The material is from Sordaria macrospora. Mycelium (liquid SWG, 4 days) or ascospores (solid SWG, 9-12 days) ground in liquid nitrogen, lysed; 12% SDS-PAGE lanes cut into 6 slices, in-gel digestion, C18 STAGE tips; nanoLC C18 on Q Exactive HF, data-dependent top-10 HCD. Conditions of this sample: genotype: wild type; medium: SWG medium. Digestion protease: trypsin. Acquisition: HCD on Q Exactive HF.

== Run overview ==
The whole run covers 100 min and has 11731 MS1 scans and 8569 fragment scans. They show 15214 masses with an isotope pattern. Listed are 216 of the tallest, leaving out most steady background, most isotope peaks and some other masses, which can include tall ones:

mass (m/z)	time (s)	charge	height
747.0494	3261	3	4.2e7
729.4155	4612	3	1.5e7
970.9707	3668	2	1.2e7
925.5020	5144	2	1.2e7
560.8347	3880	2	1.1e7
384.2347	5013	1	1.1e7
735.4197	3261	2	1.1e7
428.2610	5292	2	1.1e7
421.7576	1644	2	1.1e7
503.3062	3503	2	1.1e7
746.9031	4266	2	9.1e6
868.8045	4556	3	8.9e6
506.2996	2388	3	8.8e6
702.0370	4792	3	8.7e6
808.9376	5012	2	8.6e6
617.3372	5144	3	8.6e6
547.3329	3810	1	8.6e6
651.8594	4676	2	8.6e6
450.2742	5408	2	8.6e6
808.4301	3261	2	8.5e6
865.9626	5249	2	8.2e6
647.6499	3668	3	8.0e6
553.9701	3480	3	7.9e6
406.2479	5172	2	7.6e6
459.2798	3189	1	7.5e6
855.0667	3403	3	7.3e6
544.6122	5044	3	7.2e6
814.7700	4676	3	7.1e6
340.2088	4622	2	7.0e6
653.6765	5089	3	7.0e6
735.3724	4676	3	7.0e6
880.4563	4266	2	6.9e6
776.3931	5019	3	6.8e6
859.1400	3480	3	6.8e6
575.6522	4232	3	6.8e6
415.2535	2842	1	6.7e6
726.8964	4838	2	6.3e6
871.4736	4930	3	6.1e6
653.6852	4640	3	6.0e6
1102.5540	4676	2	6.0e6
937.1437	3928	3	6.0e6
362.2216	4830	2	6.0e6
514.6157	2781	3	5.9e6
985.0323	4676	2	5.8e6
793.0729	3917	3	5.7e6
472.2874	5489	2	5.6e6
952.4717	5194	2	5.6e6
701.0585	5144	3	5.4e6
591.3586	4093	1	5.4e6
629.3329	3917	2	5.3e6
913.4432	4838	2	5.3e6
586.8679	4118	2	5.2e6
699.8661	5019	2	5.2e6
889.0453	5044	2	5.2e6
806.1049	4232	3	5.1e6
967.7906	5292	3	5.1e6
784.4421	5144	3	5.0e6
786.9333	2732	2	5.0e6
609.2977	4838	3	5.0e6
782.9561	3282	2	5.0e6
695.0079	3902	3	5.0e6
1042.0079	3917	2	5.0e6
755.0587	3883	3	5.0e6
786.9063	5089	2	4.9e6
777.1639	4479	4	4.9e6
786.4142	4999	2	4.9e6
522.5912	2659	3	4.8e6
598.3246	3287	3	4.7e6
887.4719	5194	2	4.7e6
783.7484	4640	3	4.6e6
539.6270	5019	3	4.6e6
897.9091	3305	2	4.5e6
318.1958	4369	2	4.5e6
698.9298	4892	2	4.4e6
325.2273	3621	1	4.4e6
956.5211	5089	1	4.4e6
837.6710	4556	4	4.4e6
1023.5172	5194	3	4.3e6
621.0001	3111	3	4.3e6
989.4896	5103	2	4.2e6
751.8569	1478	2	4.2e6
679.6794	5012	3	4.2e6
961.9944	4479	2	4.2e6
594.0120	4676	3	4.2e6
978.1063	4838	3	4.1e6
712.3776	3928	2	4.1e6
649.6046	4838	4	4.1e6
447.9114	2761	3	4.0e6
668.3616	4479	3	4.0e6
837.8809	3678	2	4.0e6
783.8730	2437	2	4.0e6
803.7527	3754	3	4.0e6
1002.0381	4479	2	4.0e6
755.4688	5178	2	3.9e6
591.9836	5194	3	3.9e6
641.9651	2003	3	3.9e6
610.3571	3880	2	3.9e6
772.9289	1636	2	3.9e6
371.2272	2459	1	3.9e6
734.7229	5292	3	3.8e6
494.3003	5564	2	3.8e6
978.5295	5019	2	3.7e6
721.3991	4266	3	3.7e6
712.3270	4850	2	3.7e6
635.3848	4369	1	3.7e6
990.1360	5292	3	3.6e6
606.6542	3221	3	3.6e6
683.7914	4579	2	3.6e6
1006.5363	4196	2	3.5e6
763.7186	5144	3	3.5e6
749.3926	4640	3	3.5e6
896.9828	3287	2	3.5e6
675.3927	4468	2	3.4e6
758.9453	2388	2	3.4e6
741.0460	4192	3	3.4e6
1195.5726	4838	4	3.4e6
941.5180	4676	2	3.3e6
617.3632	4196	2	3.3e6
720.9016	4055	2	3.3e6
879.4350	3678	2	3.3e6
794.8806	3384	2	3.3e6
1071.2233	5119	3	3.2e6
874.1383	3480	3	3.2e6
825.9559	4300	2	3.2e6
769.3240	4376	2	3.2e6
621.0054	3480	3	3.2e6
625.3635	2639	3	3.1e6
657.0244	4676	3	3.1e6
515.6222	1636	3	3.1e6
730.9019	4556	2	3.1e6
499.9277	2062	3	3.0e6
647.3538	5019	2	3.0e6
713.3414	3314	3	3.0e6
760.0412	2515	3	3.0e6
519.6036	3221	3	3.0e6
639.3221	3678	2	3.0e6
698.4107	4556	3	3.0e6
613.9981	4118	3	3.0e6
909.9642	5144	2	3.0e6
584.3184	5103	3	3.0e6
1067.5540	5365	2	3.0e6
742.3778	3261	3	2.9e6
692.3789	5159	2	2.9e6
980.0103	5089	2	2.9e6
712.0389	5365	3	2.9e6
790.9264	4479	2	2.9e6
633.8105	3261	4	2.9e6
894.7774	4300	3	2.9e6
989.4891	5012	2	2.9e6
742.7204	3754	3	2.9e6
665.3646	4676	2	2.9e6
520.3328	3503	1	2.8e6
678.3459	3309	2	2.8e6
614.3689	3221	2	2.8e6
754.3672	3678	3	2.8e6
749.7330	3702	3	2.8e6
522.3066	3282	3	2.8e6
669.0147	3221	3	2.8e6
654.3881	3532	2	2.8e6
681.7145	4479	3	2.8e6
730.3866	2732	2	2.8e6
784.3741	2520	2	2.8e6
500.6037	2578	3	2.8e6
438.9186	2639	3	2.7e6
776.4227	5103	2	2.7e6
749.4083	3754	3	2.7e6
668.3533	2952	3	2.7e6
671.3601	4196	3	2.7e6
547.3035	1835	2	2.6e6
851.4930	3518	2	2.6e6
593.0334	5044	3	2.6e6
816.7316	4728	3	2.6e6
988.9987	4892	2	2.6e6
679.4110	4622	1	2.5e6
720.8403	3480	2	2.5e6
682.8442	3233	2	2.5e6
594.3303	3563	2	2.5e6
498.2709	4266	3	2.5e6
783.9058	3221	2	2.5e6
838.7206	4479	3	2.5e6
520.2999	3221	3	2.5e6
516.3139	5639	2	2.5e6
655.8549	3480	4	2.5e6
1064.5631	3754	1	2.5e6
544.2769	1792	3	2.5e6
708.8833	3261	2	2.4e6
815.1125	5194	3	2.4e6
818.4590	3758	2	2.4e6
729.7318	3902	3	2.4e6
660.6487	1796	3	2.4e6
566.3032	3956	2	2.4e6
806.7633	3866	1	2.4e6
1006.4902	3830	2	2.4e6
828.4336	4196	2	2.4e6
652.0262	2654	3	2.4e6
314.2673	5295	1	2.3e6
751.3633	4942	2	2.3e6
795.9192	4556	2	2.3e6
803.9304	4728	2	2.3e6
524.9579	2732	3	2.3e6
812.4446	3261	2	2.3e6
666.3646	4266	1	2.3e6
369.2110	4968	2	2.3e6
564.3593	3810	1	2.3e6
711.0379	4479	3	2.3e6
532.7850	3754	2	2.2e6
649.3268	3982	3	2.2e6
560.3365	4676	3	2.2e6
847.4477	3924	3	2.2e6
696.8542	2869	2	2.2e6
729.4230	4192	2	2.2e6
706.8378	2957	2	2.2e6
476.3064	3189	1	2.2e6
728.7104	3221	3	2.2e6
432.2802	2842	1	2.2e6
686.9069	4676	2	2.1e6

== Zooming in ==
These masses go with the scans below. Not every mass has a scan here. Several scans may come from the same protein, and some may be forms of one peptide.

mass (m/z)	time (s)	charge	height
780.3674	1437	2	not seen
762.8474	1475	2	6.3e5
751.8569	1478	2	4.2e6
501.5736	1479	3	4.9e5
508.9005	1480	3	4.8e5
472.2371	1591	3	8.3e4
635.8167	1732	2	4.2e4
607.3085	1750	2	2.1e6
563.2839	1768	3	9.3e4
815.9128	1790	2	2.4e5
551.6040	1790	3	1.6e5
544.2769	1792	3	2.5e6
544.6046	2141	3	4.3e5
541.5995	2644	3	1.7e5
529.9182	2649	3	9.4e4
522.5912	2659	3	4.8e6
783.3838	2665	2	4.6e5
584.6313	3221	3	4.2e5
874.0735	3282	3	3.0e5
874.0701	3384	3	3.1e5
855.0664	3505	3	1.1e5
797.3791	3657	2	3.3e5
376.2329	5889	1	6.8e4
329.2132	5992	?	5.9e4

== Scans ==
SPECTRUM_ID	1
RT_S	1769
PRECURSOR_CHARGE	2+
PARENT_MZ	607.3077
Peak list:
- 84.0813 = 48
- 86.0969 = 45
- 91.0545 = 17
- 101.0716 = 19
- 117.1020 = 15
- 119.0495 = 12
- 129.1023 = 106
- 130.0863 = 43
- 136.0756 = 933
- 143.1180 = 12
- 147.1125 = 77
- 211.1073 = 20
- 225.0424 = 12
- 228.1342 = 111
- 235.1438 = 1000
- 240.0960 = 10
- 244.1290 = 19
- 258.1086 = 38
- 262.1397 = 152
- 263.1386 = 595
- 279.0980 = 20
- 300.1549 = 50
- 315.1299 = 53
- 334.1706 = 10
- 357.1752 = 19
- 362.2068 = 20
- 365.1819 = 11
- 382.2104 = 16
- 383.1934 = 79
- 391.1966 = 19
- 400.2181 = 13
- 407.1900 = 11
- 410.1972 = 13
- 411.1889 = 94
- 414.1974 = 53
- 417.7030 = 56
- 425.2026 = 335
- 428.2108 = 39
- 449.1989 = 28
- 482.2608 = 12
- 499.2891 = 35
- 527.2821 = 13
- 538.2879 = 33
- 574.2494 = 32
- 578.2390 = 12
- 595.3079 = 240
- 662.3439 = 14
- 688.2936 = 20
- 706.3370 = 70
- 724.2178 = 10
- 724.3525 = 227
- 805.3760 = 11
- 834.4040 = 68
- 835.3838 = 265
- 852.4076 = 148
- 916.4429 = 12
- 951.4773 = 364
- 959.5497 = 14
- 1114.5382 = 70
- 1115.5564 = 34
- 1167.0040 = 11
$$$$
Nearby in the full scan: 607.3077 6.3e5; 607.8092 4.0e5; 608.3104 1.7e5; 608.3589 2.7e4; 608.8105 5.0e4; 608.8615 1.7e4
Match: VYVQEGIYDK
Match probability: 0.99
From: Aldehyde dehydrogenase (SMACR_08869, A0A8S8ZEQ2)
Matched peaks: 84.0813 immonium K-NH3 | 86.0969 immonium L/I | 101.0716 immonium Q | 129.1023 y1-H2O | 130.0863 y1-NH3 | 136.0756 immonium Y | 147.1125 y1 | 228.1342 int. VQ | 235.1438 a2 | 240.0960 int. QE-H2O | 244.1290 y2-H2O | 258.1086 int. QE | 262.1397 y2 | 263.1386 b2 | 279.0980 int. YD | 300.1549 int. EGI | 315.1299 int. QEG | 357.1752 int. VQE | 362.2068 b3 | 391.1966 int. YVQ | 407.1900 y3-H2O | 414.1974 int. VQEG | 417.7030 y7-H2O++ | 425.2026 y3 | 428.2108 int. QEGI | 449.1989 int. GIYD | 538.2879 y4 | 595.3079 y5 | 706.3370 y6-H2O | 724.3525 y6 | 834.4040 y7-H2O | 835.3838 y7-NH3 | 852.4076 y7 | 951.4773 y8 | 1114.5382 y9

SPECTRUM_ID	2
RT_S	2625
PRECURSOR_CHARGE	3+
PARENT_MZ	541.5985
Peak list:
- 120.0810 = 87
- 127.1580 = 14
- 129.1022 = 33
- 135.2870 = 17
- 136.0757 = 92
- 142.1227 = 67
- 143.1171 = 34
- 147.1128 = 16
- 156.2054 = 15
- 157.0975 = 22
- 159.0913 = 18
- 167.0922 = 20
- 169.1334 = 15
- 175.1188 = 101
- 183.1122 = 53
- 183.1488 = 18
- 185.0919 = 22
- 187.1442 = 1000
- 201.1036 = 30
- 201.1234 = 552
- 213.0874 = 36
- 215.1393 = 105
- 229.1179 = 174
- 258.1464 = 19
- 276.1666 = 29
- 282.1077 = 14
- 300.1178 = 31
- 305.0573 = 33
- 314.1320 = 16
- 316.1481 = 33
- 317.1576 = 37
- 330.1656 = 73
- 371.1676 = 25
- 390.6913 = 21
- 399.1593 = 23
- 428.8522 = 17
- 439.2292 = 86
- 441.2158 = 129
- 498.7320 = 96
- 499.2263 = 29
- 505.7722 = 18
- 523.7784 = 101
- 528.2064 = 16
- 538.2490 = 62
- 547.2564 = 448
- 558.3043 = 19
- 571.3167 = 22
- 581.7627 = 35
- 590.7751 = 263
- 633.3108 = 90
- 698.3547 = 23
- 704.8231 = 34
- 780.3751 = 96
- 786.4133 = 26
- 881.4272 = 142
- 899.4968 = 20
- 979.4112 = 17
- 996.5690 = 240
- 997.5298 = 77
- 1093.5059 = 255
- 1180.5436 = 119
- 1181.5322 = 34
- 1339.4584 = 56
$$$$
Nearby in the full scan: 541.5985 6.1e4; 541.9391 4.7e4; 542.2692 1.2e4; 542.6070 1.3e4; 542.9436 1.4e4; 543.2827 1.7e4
Match: TIDISPDTFH(+57.02)YTR
Match probability: 0.90
From: Aldehyde dehydrogenase (SMACR_08869, A0A8S8ZEQ2)
Matched peaks: 120.0810 immonium F | 136.0757 immonium Y | 157.0975 int. SP-CO | 175.1188 y1 | 183.1122 int. IS-H2O | 185.0919 int. SP | 187.1442 a2 | 201.1234 int. IS | 213.0874 int. PD | 215.1393 b2 | 229.1179 int. ID | 276.1666 y2 | 282.1077 int. SPD-H2O | 300.1178 int. SPD | 314.1320 int. PDT | 316.1481 int. DIS | 317.1576 y4++ | 330.1656 b3 | 390.6913 y5++ | 439.2292 y3 | 441.2158 y6++ | 498.7320 y7++ | 538.2490 y8-H2O++ | 547.2564 y8++ | 581.7627 y9-H2O++ | 590.7751 y9++ | 633.3108 y4 | 704.8231 y11++ | 780.3751 y5 | 881.4272 y6 | 1093.5059 y8 | 1180.5436 y9

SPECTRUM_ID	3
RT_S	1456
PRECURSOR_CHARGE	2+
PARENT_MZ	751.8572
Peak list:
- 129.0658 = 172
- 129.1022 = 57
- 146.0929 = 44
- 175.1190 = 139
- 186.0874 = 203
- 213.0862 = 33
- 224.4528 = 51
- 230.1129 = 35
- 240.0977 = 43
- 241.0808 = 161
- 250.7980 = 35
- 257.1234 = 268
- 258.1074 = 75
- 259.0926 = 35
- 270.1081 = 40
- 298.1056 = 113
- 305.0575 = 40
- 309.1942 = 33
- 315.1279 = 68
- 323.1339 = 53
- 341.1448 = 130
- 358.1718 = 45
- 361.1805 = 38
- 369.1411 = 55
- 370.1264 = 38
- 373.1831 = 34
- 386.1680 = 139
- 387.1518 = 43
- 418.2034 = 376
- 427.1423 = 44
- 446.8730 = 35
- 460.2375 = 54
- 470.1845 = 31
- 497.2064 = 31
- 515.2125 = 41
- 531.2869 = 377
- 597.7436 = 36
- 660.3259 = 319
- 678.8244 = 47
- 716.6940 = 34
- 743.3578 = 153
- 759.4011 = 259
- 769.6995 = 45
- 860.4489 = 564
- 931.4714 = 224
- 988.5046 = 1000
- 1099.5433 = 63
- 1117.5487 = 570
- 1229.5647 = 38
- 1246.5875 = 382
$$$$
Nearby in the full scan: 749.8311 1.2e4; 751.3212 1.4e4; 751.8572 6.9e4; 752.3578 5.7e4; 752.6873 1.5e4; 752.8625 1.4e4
Match: AGQEEGATVEIGGER
Match probability: 0.99
From: Aldehyde dehydrogenase (SMACR_08869, A0A8S8ZEQ2)
Matched peaks: 129.0658 b2 | 175.1190 y1 | 186.0874 int. GQ | 230.1129 int. GAT | 240.0977 b3-NH3 | 241.0808 int. EE-H2O | 257.1234 b3 | 258.1074 int. QE | 259.0926 int. EE | 315.1279 int. GQE | 358.1718 a4 | 361.1805 y3 | 369.1411 b4-NH3 | 386.1680 b4 | 387.1518 int. QEE | 418.2034 y4 | 497.2064 b5-H2O | 515.2125 b5 | 531.2869 y5 | 660.3259 y6 | 678.8244 y13-H2O++ | 759.4011 y7 | 860.4489 y8 | 931.4714 y9 | 988.5046 y10 | 1099.5433 y11-H2O | 1117.5487 y11 | 1229.5647 y12-NH3 | 1246.5875 y12

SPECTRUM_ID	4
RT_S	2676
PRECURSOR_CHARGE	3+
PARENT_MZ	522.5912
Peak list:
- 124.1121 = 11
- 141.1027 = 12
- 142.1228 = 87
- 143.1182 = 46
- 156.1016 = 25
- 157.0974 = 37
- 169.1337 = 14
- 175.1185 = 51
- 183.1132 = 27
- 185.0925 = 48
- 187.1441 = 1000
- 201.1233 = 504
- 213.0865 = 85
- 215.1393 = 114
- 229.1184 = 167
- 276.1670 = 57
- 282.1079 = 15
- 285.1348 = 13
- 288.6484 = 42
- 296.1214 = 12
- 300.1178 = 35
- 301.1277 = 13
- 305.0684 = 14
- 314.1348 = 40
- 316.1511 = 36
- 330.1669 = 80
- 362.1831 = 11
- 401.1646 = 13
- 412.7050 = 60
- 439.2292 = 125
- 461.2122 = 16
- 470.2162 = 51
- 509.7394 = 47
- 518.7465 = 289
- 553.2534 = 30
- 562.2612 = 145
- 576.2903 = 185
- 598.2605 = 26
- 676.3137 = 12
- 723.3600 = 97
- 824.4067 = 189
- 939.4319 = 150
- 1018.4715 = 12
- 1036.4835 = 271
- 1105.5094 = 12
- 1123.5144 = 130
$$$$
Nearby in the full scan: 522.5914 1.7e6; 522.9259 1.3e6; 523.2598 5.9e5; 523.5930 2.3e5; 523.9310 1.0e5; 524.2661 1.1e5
Relative to scan 2, this peptide measures about 57.02 Da lighter. Shared peaks include that scan's b2, b3, y1, y2 and y3. Moved by the same mass, divided by the ion's charge: that scan's y4 to 576.2903, y4++ to 288.6484, y5 to 723.3600, y5++ to 362.1831, y6 to 824.4067.
Match: TIDISPDTFHYTR
Match probability: 0.99
From: Aldehyde dehydrogenase (SMACR_08869, A0A8S8ZEQ2)
Matched peaks: 157.0974 int. SP-CO | 175.1185 y1 | 183.1132 int. IS-H2O | 185.0925 int. SP | 187.1441 a2 | 201.1233 int. IS | 213.0865 int. PD | 215.1393 b2 | 229.1184 int. ID | 276.1670 y2 | 282.1079 int. SPD-H2O | 285.1348 int. FH | 288.6484 y4++ | 300.1178 int. SPD | 301.1277 int. HY | 314.1348 int. PDT | 316.1511 int. DIS | 330.1669 b3 | 362.1831 y5++ | 401.1646 int. SPDT | 412.7050 y6++ | 439.2292 y3 | 461.2122 y7-H2O++ | 470.2162 y7++ | 509.7394 y8-H2O++ | 518.7465 y8++ | 553.2534 y9-H2O++ | 562.2612 y9++ | 576.2903 y4 | 598.2605 int. PDTFH | 676.3137 y11++ | 723.3600 y5 | 824.4067 y6 | 939.4319 y7 | 1018.4715 y8-H2O | 1036.4835 y8 | 1105.5094 y9-H2O | 1123.5144 y9

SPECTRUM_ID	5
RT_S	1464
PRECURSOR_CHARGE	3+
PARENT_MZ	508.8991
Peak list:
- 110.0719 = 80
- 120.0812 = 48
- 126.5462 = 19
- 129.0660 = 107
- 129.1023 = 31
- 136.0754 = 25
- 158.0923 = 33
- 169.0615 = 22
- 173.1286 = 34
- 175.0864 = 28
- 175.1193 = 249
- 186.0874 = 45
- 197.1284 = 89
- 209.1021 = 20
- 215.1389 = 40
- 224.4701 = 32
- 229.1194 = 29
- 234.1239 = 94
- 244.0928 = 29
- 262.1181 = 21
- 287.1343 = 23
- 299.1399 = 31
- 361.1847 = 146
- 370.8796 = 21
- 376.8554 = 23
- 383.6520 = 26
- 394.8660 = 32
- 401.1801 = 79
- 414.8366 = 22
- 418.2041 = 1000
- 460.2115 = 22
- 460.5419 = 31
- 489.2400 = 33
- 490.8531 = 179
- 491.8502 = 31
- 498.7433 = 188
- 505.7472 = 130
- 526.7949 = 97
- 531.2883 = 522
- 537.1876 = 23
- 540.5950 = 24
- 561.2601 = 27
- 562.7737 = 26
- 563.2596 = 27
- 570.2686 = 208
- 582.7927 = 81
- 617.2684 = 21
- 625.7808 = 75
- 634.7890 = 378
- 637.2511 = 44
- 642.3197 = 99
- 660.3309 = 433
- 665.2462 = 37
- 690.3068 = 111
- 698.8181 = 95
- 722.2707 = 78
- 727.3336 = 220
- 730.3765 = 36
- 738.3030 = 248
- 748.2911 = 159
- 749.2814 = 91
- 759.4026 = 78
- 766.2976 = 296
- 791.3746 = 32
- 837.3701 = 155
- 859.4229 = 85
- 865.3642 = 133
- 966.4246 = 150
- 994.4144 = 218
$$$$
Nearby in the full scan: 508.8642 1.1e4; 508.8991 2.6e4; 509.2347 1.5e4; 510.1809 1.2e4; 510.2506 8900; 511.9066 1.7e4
Compared with scan 3, this peptide measures about 21.98 Da heavier. Shared peaks include that scan's b2, y1, y3, y4, y5, y6 and y7. Moved by the same mass: that scan's b5 to 537.1876.
Match: AGQEEGATVEIGGER with a sodium ion in place of a proton (+21.982 Da) (unlocalised)
Match probability: 0.90
From: Aldehyde dehydrogenase (SMACR_08869, A0A8S8ZEQ2)
Matched peaks: 129.0660 b2 | 158.0923 y1-NH3 | 175.1193 y1 | 186.0874 int. GQ | 229.1194 int. VE | 244.0928 int. GGE | 287.1343 y2-NH3 | 361.1847 y3 | 401.1801 y4-NH3 | 418.2041 y4 | 531.2883 y5 | 537.1876 b5 | 561.2601 y11-H2O++ | 570.2686 y11++ | 625.7808 y12-H2O++ | 634.7890 y12++ | 637.2511 a7 | 642.3197 y6-H2O | 660.3309 y6 | 665.2462 b7 | 690.3068 y13-NH3++ | 698.8181 y13++ | 727.3336 y14++ | 738.3030 a8 | 748.2911 b8-H2O | 759.4026 y7 | 766.2976 b8 | 837.3701 a9 | 865.3642 b9 | 994.4144 b10

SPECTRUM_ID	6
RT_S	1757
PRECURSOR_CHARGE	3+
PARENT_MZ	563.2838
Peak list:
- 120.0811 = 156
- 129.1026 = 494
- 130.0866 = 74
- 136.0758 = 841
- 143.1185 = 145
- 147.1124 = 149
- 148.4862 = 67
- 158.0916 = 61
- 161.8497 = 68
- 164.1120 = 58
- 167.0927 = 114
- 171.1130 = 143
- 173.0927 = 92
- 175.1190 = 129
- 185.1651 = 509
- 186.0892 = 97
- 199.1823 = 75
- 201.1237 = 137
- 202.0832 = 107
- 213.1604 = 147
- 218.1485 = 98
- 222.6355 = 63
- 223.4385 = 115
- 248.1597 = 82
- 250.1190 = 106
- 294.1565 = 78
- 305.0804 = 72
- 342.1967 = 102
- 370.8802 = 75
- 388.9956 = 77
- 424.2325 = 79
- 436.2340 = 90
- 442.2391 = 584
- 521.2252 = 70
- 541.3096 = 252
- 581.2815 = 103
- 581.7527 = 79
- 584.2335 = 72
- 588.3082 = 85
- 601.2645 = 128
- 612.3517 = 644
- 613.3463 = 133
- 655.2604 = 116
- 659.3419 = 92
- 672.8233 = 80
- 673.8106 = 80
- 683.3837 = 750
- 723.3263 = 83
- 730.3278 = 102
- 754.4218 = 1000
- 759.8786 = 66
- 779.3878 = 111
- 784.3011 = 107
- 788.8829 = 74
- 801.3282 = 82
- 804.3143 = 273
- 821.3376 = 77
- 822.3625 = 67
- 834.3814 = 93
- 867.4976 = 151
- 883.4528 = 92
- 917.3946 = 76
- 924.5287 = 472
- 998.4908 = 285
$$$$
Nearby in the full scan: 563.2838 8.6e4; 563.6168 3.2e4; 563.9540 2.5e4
Match: LGNDSNYGLAAAVH(+57.02)TK
Match probability: 0.90
From: Aldehyde dehydrogenase (SMACR_08869, A0A8S8ZEQ2)
Matched peaks: 129.1026 y1-H2O | 130.0866 y1-NH3 | 136.0758 immonium Y | 143.1185 a2 | 147.1124 y1 | 171.1130 b2 | 202.0832 int. SN | 248.1597 y2 | 294.1565 int. VH(+57.02) | 342.1967 y6++ | 424.2325 y3-H2O | 436.2340 int. AAVH(+57.02) | 442.2391 y3 | 541.3096 y4 | 584.2335 b6-NH3 | 601.2645 b6 | 612.3517 y5 | 683.3837 y6 | 754.4218 y7 | 804.3143 b8-NH3 | 821.3376 b8 | 867.4976 y8 | 917.3946 b9-NH3 | 924.5287 y9

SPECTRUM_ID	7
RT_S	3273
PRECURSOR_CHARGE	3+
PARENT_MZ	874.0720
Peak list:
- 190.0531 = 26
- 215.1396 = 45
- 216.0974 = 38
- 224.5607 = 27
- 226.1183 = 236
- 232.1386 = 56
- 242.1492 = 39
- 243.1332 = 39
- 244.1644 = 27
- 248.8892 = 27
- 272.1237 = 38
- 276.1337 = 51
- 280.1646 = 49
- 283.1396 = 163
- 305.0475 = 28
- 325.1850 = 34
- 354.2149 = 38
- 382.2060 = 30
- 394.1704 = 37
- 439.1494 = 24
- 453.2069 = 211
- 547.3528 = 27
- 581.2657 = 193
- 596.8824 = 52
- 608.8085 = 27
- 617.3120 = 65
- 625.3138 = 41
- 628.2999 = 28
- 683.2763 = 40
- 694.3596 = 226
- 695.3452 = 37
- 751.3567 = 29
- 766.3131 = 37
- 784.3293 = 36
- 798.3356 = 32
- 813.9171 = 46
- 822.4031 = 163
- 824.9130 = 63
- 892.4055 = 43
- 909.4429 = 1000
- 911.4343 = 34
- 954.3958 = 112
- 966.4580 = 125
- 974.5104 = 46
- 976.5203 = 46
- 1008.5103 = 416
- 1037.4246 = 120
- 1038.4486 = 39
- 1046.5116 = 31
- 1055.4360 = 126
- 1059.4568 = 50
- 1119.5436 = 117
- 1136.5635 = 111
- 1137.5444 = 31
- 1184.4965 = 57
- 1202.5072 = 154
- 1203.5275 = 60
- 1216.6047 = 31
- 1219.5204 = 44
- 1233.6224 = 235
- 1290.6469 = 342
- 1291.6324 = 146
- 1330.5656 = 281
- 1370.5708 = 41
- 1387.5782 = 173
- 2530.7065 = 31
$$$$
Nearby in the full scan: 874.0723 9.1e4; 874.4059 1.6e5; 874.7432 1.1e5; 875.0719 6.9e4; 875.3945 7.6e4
Match: VGDPFH(+57.02)DETFQGPQVSQLQYDR
Match probability: 0.35
Other contenders: VGDPFHD(+57.02)ETFQGPQVSQLQYDR, probability 0.20; VGDPFHDE(+57.02)TFQGPQVSQLQYDR, probability 0.15
The doubt is over which residue is modified.
From: Aldehyde dehydrogenase (SMACR_08869, A0A8S8ZEQ2), if the peptide is right
Matched peaks, taking the likeliest candidate: 216.0974 int. SQ | 226.1183 int. PQ | 242.1492 int. QL | 272.1237 b3 | 276.1337 int. FQ | 283.1396 int. QGP | 325.1850 int. PQV | 382.2060 int. GPQV | 453.2069 y3 | 581.2657 y4 | 608.8085 y10-NH3++ | 617.3120 y10++ | 683.2763 int. PFH(+57.02)DE | 694.3596 y5 | 798.3356 b14-NH3++ | 822.4031 y6 | 824.9130 y14-H2O++ | 892.4055 y7-NH3 | 909.4429 y7 | 954.3958 b8 | 1008.5103 y8 | 1037.4246 b9-H2O | 1055.4360 b9 | 1119.5436 y9-NH3 | 1136.5635 y9 | 1184.4965 b10-H2O | 1202.5072 b10 | 1216.6047 y10-NH3 | 1233.6224 y10 | 1290.6469 y11 | 1330.5656 b11 | 1370.5708 b12-NH3 | 1387.5782 b12

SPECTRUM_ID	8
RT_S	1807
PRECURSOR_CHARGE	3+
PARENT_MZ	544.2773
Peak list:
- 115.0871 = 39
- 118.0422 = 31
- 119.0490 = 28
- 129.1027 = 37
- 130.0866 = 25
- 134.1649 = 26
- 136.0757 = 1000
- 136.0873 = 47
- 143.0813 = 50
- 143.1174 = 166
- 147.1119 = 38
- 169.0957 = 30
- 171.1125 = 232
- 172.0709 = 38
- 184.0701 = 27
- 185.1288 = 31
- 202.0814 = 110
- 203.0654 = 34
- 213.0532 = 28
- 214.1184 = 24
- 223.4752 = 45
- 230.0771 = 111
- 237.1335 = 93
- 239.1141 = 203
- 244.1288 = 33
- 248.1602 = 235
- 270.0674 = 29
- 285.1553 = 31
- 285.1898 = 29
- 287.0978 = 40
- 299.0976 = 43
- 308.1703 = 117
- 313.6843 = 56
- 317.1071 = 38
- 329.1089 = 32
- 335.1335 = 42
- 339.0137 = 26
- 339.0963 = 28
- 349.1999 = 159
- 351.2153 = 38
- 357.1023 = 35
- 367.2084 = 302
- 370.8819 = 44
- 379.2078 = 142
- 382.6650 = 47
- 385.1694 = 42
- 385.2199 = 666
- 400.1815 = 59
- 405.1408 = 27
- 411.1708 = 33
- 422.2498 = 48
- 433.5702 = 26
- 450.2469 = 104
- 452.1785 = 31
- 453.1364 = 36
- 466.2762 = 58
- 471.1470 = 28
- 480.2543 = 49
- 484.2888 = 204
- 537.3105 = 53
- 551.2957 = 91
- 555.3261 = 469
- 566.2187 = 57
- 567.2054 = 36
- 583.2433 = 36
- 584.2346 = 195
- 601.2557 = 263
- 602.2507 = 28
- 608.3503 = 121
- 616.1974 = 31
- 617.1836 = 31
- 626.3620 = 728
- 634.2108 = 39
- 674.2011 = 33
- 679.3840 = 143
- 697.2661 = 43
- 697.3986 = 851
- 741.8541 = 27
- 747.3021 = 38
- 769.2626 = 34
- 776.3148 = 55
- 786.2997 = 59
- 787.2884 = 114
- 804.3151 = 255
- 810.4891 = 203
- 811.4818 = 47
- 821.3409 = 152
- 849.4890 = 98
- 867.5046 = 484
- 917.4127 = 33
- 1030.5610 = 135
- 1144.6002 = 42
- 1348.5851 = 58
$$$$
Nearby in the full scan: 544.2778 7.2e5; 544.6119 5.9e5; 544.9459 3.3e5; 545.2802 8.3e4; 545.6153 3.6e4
Relative to scan 6, the neutral mass is about 57.02 Da lighter. Shared peaks include that scan's b2, b6, b8, y1 and y2. Shifted by that mass, divided by the ion's charge: scan 6's y3 to 385.2199, y4 to 484.2888, y5 to 555.3261, y6 to 626.3620, y6++ to 313.6843.
Match: LGNDSNYGLAAAVHTK
Match probability: 0.99
From: Aldehyde dehydrogenase (SMACR_08869, A0A8S8ZEQ2)
Matched peaks: 115.0871 int. AA-CO | 129.1027 y1-H2O | 130.0866 y1-NH3 | 136.0757 immonium Y | 143.0813 int. AA | 143.1174 a2 | 147.1119 y1 | 171.1125 b2 | 172.0709 int. GN | 184.0701 int. SN-H2O | 185.1288 int. LA | 202.0814 int. SN | 203.0654 int. DS | 214.1184 int. AAA | 230.0771 int. ND | 237.1335 int. VH | 239.1141 int. HT | 248.1602 y2 | 285.1553 b3 | 287.0978 int. GND | 299.0976 int. NDS-H2O | 308.1703 int. AVH | 313.6843 y6++ | 317.1071 int. NDS | 335.1335 int. NYG | 349.1999 y7++ | 367.2084 y3-H2O | 379.2078 int. AAVH | 385.2199 y3 | 400.1815 b4 | 466.2762 y4-H2O | 484.2888 y4 | 537.3105 y5-H2O | 555.3261 y5 | 583.2433 b6-H2O | 584.2346 b6-NH3 | 601.2557 b6 | 608.3503 y6-H2O | 626.3620 y6 | 679.3840 y7-H2O | 697.3986 y7 | 747.3021 b7-NH3 | 804.3151 b8-NH3 | 810.4891 y8 | 821.3409 b8 | 849.4890 y9-H2O | 867.5046 y9 | 1030.5610 y10 | 1144.6002 y11

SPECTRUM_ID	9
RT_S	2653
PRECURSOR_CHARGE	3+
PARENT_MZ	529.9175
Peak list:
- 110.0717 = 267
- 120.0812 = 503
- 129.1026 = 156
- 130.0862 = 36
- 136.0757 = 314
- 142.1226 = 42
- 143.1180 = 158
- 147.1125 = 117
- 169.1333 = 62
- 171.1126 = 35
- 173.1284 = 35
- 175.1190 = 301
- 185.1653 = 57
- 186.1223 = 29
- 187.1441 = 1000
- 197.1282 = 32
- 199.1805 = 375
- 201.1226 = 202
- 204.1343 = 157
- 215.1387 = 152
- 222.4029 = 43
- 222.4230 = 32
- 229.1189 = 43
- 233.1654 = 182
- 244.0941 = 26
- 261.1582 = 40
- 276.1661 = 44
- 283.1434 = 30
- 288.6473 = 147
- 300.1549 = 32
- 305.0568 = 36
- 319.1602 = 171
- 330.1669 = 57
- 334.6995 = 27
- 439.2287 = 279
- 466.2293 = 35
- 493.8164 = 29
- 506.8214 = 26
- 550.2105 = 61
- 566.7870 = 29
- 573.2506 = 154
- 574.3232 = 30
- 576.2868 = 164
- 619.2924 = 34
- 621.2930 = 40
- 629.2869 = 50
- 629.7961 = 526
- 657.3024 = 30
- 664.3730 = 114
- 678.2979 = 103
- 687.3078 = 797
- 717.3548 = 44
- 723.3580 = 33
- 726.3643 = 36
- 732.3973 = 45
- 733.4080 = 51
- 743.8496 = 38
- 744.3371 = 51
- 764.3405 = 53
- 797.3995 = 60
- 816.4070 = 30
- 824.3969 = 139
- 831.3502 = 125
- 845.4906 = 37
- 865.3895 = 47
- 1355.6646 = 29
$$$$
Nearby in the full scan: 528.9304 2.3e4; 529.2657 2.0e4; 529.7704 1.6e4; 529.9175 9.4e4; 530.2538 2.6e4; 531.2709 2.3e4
Compared with scan 4, the neutral mass is about 21.98 Da heavier. Recurring here: scan 4's b3, y1, y2, y3, y4, y4++, y5 and y6. Shifted by that mass, divided by the ion's charge: scan 4's y9++ to 573.2506, y11++ to 687.3078.
Match: TIDISPDTFHYTR plus a sodium ion in place of a proton (+21.982 Da), site not determined
Match probability: 0.90
From: Aldehyde dehydrogenase (SMACR_08869, A0A8S8ZEQ2)
Matched peaks: 110.0717 immonium H | 120.0812 immonium F | 136.0757 immonium Y | 173.1284 int. IS-CO | 175.1190 y1 | 187.1441 a2 | 197.1282 b2-H2O | 201.1226 int. IS | 215.1387 b2 | 229.1189 int. ID | 276.1661 y2 | 288.6473 y4++ | 330.1669 b3 | 439.2287 y3 | 573.2506 y9++ | 576.2868 y4 | 629.7961 y10++ | 678.2979 y11-H2O++ | 687.3078 y11++ | 723.3580 y5 | 743.8496 y12++ | 764.3405 b7 | 824.3969 y6 | 865.3895 b8

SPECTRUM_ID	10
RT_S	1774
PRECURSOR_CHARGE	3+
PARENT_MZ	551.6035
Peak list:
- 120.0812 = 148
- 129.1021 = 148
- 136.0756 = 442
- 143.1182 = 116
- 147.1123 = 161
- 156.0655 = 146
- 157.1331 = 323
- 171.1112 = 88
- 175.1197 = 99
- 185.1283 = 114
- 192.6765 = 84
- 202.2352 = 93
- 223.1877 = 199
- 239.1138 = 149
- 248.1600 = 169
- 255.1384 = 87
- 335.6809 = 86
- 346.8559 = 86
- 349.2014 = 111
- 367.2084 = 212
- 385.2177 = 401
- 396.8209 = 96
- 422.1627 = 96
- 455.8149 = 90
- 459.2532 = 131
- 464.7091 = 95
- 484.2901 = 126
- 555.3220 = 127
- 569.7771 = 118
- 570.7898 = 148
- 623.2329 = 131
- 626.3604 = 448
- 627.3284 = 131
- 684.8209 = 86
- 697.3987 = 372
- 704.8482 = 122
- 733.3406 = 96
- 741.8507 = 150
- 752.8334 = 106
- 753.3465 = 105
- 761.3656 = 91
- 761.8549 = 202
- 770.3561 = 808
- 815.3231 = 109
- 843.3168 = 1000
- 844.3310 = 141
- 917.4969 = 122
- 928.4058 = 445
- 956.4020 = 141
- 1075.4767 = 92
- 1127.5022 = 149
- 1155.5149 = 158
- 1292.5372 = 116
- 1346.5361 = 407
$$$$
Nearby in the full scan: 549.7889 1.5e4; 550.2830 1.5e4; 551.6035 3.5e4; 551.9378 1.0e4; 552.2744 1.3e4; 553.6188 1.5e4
Compared with scan 8, the neutral mass is about 21.98 Da heavier. The peaks in common include that scan's y1, y2, y3, y4, y5, y6, y7 and y7++. Shifted by that mass: scan 8's b4 to 422.1627, b6 to 623.2329, b8 to 843.3168.
Match: LGNDSNYGLAAAVHTK plus a sodium ion in place of a proton (+21.982 Da), site not determined
Match probability: 0.90
From: Aldehyde dehydrogenase (SMACR_08869, A0A8S8ZEQ2)
Matched peaks: 129.1021 y1-H2O | 136.0756 immonium Y | 143.1182 a2 | 147.1123 y1 | 157.1331 int. LA-CO | 171.1112 b2 | 185.1283 int. LA | 239.1138 int. HT | 248.1600 y2 | 349.2014 y7++ | 367.2084 y3-H2O | 385.2177 y3 | 422.1627 b4 | 484.2901 y4 | 555.3220 y5 | 623.2329 b6 | 626.3604 y6 | 684.8209 y13++ | 697.3987 y7 | 733.3406 y14-NH3++ | 741.8507 y14++ | 761.3656 y15-H2O++ | 761.8549 y15-NH3++ | 770.3561 y15++ | 815.3231 a8 | 843.3168 b8 | 928.4058 a9 | 956.4020 b9

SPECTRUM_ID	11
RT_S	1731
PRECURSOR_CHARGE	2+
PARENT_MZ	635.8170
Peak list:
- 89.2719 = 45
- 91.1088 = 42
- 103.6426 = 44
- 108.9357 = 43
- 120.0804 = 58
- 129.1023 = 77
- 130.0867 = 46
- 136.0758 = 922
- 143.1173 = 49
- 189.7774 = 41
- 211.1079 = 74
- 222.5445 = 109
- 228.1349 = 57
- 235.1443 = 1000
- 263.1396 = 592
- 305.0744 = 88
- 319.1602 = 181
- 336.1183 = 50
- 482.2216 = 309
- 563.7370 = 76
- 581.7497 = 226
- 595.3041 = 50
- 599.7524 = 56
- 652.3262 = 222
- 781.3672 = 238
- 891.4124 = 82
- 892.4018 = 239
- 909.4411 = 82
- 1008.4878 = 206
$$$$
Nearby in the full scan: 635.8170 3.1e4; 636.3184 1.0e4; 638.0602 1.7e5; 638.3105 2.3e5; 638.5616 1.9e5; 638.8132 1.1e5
Compared with scan 1, this peptide measures about 57.02 Da heavier. Shared peaks include scan 1's b2. Shifted by that mass: that scan's y2 to 319.1602, y3 to 482.2216, y4 to 595.3041, y5 to 652.3262, y6 to 781.3672.
Match: VYVQEGIYD(+57.02)K
Match probability: 0.75
From: Aldehyde dehydrogenase (SMACR_08869, A0A8S8ZEQ2), if the peptide is right
Matched peaks: 129.1023 y1-H2O | 130.0867 y1-NH3 | 136.0758 immonium Y | 228.1349 int. VQ | 235.1443 a2 | 263.1396 b2 | 319.1602 y2 | 336.1183 int. YD(+57.02) | 482.2216 y3 | 595.3041 y4 | 652.3262 y5 | 781.3672 y6 | 891.4124 y7-H2O | 892.4018 y7-NH3 | 1008.4878 y8

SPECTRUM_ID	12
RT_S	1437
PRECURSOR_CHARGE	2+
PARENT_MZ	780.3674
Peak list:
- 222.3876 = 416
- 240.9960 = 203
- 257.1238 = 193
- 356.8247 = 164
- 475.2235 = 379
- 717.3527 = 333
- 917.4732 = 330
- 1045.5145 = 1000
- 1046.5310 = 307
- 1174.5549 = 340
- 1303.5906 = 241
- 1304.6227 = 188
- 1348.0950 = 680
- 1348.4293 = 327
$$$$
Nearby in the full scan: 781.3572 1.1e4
Match: AGQEEGATVEIGGE(+57.02)R
Match probability: 0.35
From: Aldehyde dehydrogenase (SMACR_08869, A0A8S8ZEQ2), if the peptide is right
Matched peaks: 257.1238 b3 | 475.2235 y4 | 717.3527 y6 | 917.4732 y8 | 1045.5145 y10 | 1174.5549 y11 | 1303.5906 y12

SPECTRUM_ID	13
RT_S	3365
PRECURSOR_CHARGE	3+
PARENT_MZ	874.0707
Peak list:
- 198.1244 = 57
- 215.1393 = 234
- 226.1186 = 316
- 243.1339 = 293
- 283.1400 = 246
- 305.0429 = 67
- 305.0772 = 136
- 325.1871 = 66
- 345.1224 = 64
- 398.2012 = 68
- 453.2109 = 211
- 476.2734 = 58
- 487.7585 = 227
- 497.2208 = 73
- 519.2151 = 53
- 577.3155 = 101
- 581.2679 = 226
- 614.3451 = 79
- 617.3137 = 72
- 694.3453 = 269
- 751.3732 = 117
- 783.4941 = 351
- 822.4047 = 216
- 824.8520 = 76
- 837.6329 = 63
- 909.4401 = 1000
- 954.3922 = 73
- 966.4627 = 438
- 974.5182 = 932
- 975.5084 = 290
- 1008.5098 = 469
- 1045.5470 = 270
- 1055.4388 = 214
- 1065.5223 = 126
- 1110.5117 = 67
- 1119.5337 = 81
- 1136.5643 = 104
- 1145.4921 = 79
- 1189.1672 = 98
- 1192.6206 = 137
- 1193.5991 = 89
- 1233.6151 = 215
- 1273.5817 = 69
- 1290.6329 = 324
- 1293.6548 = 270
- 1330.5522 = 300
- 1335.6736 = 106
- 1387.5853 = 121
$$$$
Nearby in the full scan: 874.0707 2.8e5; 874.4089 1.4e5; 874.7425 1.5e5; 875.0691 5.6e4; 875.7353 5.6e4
Match: VGDPFH(+57.02)DETFQGPQVSQLQYDR
Match probability: 0.25
Other contenders: VGDPFHD(+57.02)ETFQGPQVSQLQYDR, probability 0.15; VGD(+57.02)PFHDETFQGPQVSQLQYDR, probability 0.10; VGDPFHDE(+57.02)TFQGPQVSQLQYDR, probability 0.10
The doubt is over which residue is modified.
From: Aldehyde dehydrogenase (SMACR_08869, A0A8S8ZEQ2), if the peptide is right
Matched peaks, taking the likeliest candidate: 198.1244 int. PQ-CO | 226.1186 int. PQ | 283.1400 int. QGP | 325.1871 int. PQV | 453.2109 y3 | 519.2151 b9-H2O++ | 581.2679 y4 | 617.3137 y10++ | 694.3453 y5 | 822.4047 y6 | 909.4401 y7 | 954.3922 b8 | 1008.5098 y8 | 1055.4388 b9 | 1119.5337 y9-NH3 | 1136.5643 y9 | 1233.6151 y10 | 1290.6329 y11 | 1330.5522 b11 | 1387.5853 b12

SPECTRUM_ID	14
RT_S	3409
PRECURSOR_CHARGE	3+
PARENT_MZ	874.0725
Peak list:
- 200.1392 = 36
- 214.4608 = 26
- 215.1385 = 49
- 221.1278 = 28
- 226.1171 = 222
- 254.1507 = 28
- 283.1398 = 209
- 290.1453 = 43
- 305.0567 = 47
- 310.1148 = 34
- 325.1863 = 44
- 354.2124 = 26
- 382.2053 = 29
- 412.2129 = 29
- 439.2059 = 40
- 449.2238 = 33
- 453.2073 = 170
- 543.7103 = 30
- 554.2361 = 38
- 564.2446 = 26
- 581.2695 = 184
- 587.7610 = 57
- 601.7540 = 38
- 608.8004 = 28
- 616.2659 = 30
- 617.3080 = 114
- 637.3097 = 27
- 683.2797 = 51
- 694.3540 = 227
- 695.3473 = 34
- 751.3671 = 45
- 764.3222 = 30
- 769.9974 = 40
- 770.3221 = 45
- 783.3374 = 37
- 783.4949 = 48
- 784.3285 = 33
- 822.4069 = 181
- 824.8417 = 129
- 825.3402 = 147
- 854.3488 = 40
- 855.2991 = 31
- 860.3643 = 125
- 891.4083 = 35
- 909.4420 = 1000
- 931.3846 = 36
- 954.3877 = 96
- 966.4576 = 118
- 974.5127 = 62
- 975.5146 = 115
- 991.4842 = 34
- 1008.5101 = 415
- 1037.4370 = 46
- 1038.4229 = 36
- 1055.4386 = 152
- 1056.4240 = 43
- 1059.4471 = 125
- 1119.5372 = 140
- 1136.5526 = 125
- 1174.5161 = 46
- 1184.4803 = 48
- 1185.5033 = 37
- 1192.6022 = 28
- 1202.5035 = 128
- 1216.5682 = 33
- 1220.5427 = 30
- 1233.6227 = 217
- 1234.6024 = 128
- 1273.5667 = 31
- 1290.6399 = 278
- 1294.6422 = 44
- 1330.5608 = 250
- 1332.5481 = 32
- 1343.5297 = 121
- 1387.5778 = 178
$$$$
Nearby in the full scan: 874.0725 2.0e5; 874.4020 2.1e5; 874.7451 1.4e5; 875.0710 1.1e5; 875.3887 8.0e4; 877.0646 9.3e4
Match: VGDPFH(+57.02)DETFQGPQVSQLQYDR
Match probability: 0.25
Other contenders: (+57.02)-VGDPFHDETFQGPQVSQLQYDR, probability 0.20; VGDPFHD(+57.02)ETFQGPQVSQLQYDR, probability 0.10; VGD(+57.02)PFHDETFQGPQVSQLQYDR, probability 0.10
The doubt is over which residue is modified.
From: Aldehyde dehydrogenase (SMACR_08869, A0A8S8ZEQ2), if the peptide is right
Matched peaks, taking the likeliest candidate: 226.1171 int. PQ | 283.1398 int. QGP | 290.1453 y2 | 310.1148 int. H(+57.02)D | 325.1863 int. PQV | 382.2053 int. GPQV | 439.2059 int. PFH(+57.02) | 453.2073 y3 | 554.2361 int. DPFH(+57.02) | 564.2446 y4-NH3 | 581.2695 y4 | 601.7540 b10++ | 608.8004 y10-NH3++ | 617.3080 y10++ | 637.3097 y11-NH3++ | 683.2797 int. PFH(+57.02)DE | 694.3540 y5 | 822.4069 y6 | 825.3402 b7 | 891.4083 b16-NH3++ | 909.4420 y7 | 954.3877 b8 | 991.4842 y8-NH3 | 1008.5101 y8 | 1037.4370 b9-H2O | 1055.4386 b9 | 1119.5372 y9-NH3 | 1136.5526 y9 | 1174.5161 a10 | 1184.4803 b10-H2O | 1202.5035 b10 | 1233.6227 y10 | 1290.6399 y11 | 1330.5608 b11 | 1387.5778 b12

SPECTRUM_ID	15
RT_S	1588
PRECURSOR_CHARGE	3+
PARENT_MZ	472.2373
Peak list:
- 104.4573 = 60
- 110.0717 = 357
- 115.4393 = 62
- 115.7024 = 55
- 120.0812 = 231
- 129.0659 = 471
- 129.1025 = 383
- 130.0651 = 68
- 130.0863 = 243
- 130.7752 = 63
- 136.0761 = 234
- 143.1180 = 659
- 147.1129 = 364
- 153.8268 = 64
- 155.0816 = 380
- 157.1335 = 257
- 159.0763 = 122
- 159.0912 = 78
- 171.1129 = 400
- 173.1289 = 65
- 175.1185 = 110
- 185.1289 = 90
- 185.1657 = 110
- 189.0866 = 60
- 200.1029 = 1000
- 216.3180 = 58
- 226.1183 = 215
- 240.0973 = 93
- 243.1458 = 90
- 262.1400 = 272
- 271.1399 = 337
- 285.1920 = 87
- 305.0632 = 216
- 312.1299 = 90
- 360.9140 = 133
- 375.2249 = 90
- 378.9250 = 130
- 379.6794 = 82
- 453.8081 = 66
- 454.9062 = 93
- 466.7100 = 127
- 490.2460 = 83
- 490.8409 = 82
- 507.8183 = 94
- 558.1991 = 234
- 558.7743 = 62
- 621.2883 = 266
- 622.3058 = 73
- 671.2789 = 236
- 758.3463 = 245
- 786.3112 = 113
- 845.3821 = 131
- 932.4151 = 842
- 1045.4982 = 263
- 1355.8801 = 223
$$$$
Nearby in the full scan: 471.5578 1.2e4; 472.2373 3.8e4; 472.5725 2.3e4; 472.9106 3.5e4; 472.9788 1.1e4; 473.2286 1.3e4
Match: VAGAAISSHMDIDK
Match probability: 0.99
From: Aldehyde dehydrogenase (SMACR_08869, A0A8S8ZEQ2)
Matched peaks: 110.0717 immonium H | 129.0659 int. AG | 129.1025 y1-H2O | 130.0863 y1-NH3 | 143.1180 a2 | 147.1129 y1 | 157.1335 int. AI-CO | 171.1129 b2 | 185.1289 int. AI | 200.1029 int. AGA | 262.1400 y2 | 271.1399 int. AGAA | 312.1299 int. SSH | 375.2249 y3 | 379.6794 y6++ | 466.7100 y8++ | 490.2460 y4 | 558.7743 y10++ | 621.2883 y5 | 758.3463 y6 | 845.3821 y7 | 932.4151 y8 | 1045.4982 y9

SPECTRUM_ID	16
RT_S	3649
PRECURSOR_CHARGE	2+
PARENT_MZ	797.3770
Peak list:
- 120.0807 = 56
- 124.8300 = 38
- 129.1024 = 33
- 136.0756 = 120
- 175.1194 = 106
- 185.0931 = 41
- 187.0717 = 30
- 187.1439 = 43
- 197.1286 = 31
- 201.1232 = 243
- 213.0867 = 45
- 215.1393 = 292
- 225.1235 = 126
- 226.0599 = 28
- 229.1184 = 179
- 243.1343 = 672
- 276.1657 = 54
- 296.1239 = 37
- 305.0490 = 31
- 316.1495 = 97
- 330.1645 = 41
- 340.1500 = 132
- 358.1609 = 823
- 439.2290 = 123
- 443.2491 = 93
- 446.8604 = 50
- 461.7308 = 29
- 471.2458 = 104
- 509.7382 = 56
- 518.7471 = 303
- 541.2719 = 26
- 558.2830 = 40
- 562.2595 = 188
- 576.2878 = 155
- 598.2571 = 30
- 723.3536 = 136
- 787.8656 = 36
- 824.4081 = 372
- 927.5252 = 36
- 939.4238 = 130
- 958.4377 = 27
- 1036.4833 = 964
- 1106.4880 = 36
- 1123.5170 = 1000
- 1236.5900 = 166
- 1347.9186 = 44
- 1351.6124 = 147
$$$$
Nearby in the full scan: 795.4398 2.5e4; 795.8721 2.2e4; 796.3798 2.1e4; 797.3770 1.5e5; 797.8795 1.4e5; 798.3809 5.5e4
Against scan 4, the neutral mass is about 27.99 Da heavier. Recurring here: that scan's y4, y5, y6, y7, y8, y8++, y9 and y9++. Moved by the same mass: that scan's b2 to 243.1343, b3 to 358.1609.
Match: (+27.99)-TIDISPDTFHYTR
Match probability: 0.85
From: Aldehyde dehydrogenase (SMACR_08869, A0A8S8ZEQ2)
Matched peaks: 120.0807 immonium F | 136.0756 immonium Y | 175.1194 y1 | 185.0931 int. SP | 201.1232 int. IS | 213.0867 int. PD | 215.1393 a2 | 225.1235 b2-H2O | 229.1184 int. ID | 243.1343 b2 | 276.1657 y2 | 316.1495 int. DIS | 330.1645 a3 | 340.1500 b3-H2O | 358.1609 b3 | 439.2290 y3 | 443.2491 a4 | 471.2458 b4 | 509.7382 y8-H2O++ | 518.7471 y8++ | 558.2830 b5 | 562.2595 y9++ | 576.2878 y4 | 598.2571 int. PDTFH | 723.3536 y5 | 824.4081 y6 | 939.4238 y7 | 1036.4833 y8 | 1106.4880 y9-NH3 | 1123.5170 y9 | 1236.5900 y10 | 1351.6124 y11

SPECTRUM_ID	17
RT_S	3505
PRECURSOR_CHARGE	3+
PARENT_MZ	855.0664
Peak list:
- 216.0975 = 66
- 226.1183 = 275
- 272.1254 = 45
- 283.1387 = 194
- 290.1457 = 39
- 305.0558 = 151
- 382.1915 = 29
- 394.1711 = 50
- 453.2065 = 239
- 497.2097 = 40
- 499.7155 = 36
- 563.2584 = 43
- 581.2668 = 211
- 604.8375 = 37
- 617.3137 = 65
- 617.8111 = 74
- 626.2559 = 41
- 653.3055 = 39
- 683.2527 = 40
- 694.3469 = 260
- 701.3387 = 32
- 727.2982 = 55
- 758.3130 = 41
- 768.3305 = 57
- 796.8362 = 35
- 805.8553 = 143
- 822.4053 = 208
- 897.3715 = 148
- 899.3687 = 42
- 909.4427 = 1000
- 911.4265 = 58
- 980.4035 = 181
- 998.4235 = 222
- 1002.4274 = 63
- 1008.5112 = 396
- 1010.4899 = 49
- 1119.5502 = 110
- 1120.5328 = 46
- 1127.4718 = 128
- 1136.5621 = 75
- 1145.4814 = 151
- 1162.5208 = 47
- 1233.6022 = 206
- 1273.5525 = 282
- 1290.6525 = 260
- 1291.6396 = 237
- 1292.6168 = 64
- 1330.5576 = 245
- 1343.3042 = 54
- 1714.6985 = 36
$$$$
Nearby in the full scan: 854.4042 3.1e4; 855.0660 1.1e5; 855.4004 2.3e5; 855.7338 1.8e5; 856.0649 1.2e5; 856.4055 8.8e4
Match: VGDPFHDETFQGPQVSQLQYDR
Match probability: 0.99
From: Aldehyde dehydrogenase (SMACR_08869, A0A8S8ZEQ2)
Matched peaks: 216.0975 int. SQ | 226.1183 int. PQ | 272.1254 b3 | 283.1387 int. QGP | 290.1457 y2 | 453.2065 y3 | 499.7155 b9++ | 563.2584 y4-H2O | 581.2668 y4 | 617.3137 y10++ | 617.8111 y10++ M+1 | 626.2559 int. PFHDE | 653.3055 b6 | 694.3469 y5 | 701.3387 y12-NH3++ | 768.3305 b7 | 822.4053 y6 | 897.3715 b8 | 909.4427 y7 | 980.4035 b9-H2O | 998.4235 b9 | 1008.5112 y8 | 1119.5502 y9-NH3 | 1127.4718 b10-H2O | 1136.5621 y9 | 1145.4814 b10 | 1233.6022 y10 | 1273.5525 b11 | 1290.6525 y11 | 1330.5576 b12

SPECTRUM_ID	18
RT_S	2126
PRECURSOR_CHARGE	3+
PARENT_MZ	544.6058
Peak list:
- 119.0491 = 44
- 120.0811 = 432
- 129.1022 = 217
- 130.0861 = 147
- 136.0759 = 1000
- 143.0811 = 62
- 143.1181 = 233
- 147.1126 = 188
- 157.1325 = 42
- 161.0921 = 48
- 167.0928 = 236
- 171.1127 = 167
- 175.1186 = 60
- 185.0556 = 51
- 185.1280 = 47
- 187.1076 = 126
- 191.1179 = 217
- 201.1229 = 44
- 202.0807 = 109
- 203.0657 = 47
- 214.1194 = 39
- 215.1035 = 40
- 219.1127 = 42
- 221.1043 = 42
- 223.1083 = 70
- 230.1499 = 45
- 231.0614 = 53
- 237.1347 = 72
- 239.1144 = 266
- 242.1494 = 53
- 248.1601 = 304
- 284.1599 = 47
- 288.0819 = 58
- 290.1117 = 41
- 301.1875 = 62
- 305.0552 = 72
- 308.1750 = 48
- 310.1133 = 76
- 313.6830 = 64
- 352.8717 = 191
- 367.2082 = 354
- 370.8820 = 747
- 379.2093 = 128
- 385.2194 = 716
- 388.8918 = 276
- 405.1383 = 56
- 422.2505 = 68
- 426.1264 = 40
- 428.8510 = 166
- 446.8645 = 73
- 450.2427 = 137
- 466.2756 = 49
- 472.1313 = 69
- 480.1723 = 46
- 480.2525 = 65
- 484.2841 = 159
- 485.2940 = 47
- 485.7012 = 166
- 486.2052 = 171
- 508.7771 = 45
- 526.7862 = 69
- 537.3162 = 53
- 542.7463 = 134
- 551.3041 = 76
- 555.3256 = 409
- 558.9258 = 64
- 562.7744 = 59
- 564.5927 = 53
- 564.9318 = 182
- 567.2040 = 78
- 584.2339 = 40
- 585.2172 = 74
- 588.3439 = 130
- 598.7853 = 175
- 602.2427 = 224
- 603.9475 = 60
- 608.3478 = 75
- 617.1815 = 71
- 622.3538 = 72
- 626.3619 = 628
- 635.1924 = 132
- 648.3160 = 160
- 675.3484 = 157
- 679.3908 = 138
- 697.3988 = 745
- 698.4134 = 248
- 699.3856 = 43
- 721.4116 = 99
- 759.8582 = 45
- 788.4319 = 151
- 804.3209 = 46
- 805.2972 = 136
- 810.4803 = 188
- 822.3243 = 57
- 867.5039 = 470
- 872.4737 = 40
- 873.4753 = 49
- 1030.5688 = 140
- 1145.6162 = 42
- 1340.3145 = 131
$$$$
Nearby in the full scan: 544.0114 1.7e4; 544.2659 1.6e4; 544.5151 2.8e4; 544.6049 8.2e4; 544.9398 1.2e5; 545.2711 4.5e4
Compared with scan 8, this peptide measures about 0.99 Da heavier. Recurring here: scan 8's y4, y5, y6, y6++, y7, y8, y9 and y10. Shifted by that mass: scan 8's b6 to 602.2427, b8 to 822.3243.
Match: LGN(+0.98)DSNYGLAAAVHTK
Match probability: 0.55
Other contenders: LGNDSN(+0.98)YGLAAAVHTK, probability 0.40
The doubt is over which residue is modified.
From: Aldehyde dehydrogenase (SMACR_08869, A0A8S8ZEQ2)
Matched peaks, taking the likeliest candidate: 129.1022 y1-H2O | 130.0861 y1-NH3 | 136.0759 immonium Y | 143.0811 int. AA | 143.1181 a2 | 147.1126 y1 | 157.1325 int. LA-CO | 171.1127 b2 | 185.0556 int. DS-H2O | 185.1280 int. LA | 202.0807 int. SN | 203.0657 int. DS | 214.1194 int. AAA | 221.1043 int. HT-H2O | 230.1499 y2-H2O | 231.0614 int. N(+0.98)D | 237.1347 int. VH | 239.1144 int. HT | 242.1494 int. GLA | 248.1601 y2 | 288.0819 int. GN(+0.98)D | 313.6830 y6++ | 367.2082 y3-H2O | 379.2093 int. AAVH | 385.2194 y3 | 466.2756 y4-H2O | 480.1723 int. DSNY | 484.2841 y4 | 537.3162 y5-H2O | 555.3256 y5 | 584.2339 b6-H2O | 585.2172 b6-NH3 | 602.2427 b6 | 608.3478 y6-H2O | 626.3619 y6 | 679.3908 y7-H2O | 697.3988 y7 | 759.8582 y15++ | 804.3209 b8-H2O | 805.2972 b8-NH3 | 810.4803 y8 | 822.3243 b8 | 867.5039 y9 | 1030.5688 y10

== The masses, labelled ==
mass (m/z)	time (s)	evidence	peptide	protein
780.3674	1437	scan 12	AGQEEGATVEIGGE(+57.02)R (only a guess)	Aldehyde dehydrogenase (A0A8S8ZEQ2), if the peptide is right
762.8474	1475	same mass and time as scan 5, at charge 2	AGQEEGATVEIGGER with a sodium ion in place of a proton (+21.982 Da) (unlocalised)	Aldehyde dehydrogenase (A0A8S8ZEQ2)
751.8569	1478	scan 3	AGQEEGATVEIGGER	Aldehyde dehydrogenase (A0A8S8ZEQ2)
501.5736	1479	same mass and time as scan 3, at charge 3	AGQEEGATVEIGGER	Aldehyde dehydrogenase (A0A8S8ZEQ2)
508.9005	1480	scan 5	AGQEEGATVEIGGER, carrying a sodium ion in place of a proton (+21.982 Da) at an undetermined site	Aldehyde dehydrogenase (A0A8S8ZEQ2)
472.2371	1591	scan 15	VAGAAISSHMDIDK	Aldehyde dehydrogenase (A0A8S8ZEQ2)
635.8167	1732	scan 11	VYVQEGIYD(+57.02)K (uncertain)	Aldehyde dehydrogenase (A0A8S8ZEQ2), if the peptide is right
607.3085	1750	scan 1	VYVQEGIYDK	Aldehyde dehydrogenase (A0A8S8ZEQ2)
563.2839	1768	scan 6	LGNDSNYGLAAAVH(+57.02)TK	Aldehyde dehydrogenase (A0A8S8ZEQ2)
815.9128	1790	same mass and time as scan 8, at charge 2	LGNDSNYGLAAAVHTK	Aldehyde dehydrogenase (A0A8S8ZEQ2)
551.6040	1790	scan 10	LGNDSNYGLAAAVHTK with a sodium ion in place of a proton (+21.982 Da) (unlocalised)	Aldehyde dehydrogenase (A0A8S8ZEQ2)
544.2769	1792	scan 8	LGNDSNYGLAAAVHTK	Aldehyde dehydrogenase (A0A8S8ZEQ2)
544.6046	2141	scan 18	LGN(+0.98)DSNYGLAAAVHTK (site uncertain)	Aldehyde dehydrogenase (A0A8S8ZEQ2)
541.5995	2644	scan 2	TIDISPDTFH(+57.02)YTR	Aldehyde dehydrogenase (A0A8S8ZEQ2)
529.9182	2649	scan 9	TIDISPDTFHYTR + a sodium ion in place of a proton (+21.982 Da) (site open)	Aldehyde dehydrogenase (A0A8S8ZEQ2)
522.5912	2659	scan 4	TIDISPDTFHYTR	Aldehyde dehydrogenase (A0A8S8ZEQ2)
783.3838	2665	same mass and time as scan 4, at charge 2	TIDISPDTFHYTR	Aldehyde dehydrogenase (A0A8S8ZEQ2)
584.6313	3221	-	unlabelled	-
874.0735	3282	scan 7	VGDPFH(+57.02)DETFQGPQVSQLQYDR (only a guess)	Aldehyde dehydrogenase (A0A8S8ZEQ2), if the peptide is right
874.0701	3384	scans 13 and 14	VGDPFH(+57.02)DETFQGPQVSQLQYDR (only a guess)	Aldehyde dehydrogenase (A0A8S8ZEQ2), if the peptide is right
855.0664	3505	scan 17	VGDPFHDETFQGPQVSQLQYDR	Aldehyde dehydrogenase (A0A8S8ZEQ2)
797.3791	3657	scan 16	(+27.99)-TIDISPDTFHYTR	Aldehyde dehydrogenase (A0A8S8ZEQ2)
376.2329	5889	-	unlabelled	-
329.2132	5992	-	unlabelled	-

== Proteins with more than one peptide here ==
- Scans 1, 2, 3, 4, 5, 6, 8, 9, 10, 15, 16, 17 and 18: 6 peptides of Aldehyde dehydrogenase (SMACR_08869, A0A8S8ZEQ2). These scans cover residues 141-153, 225-238, 306-315, 329-350, 357-371 and 417-432 of its 494 residues. Scans 7, 11, 12, 13 and 14 may belong here too.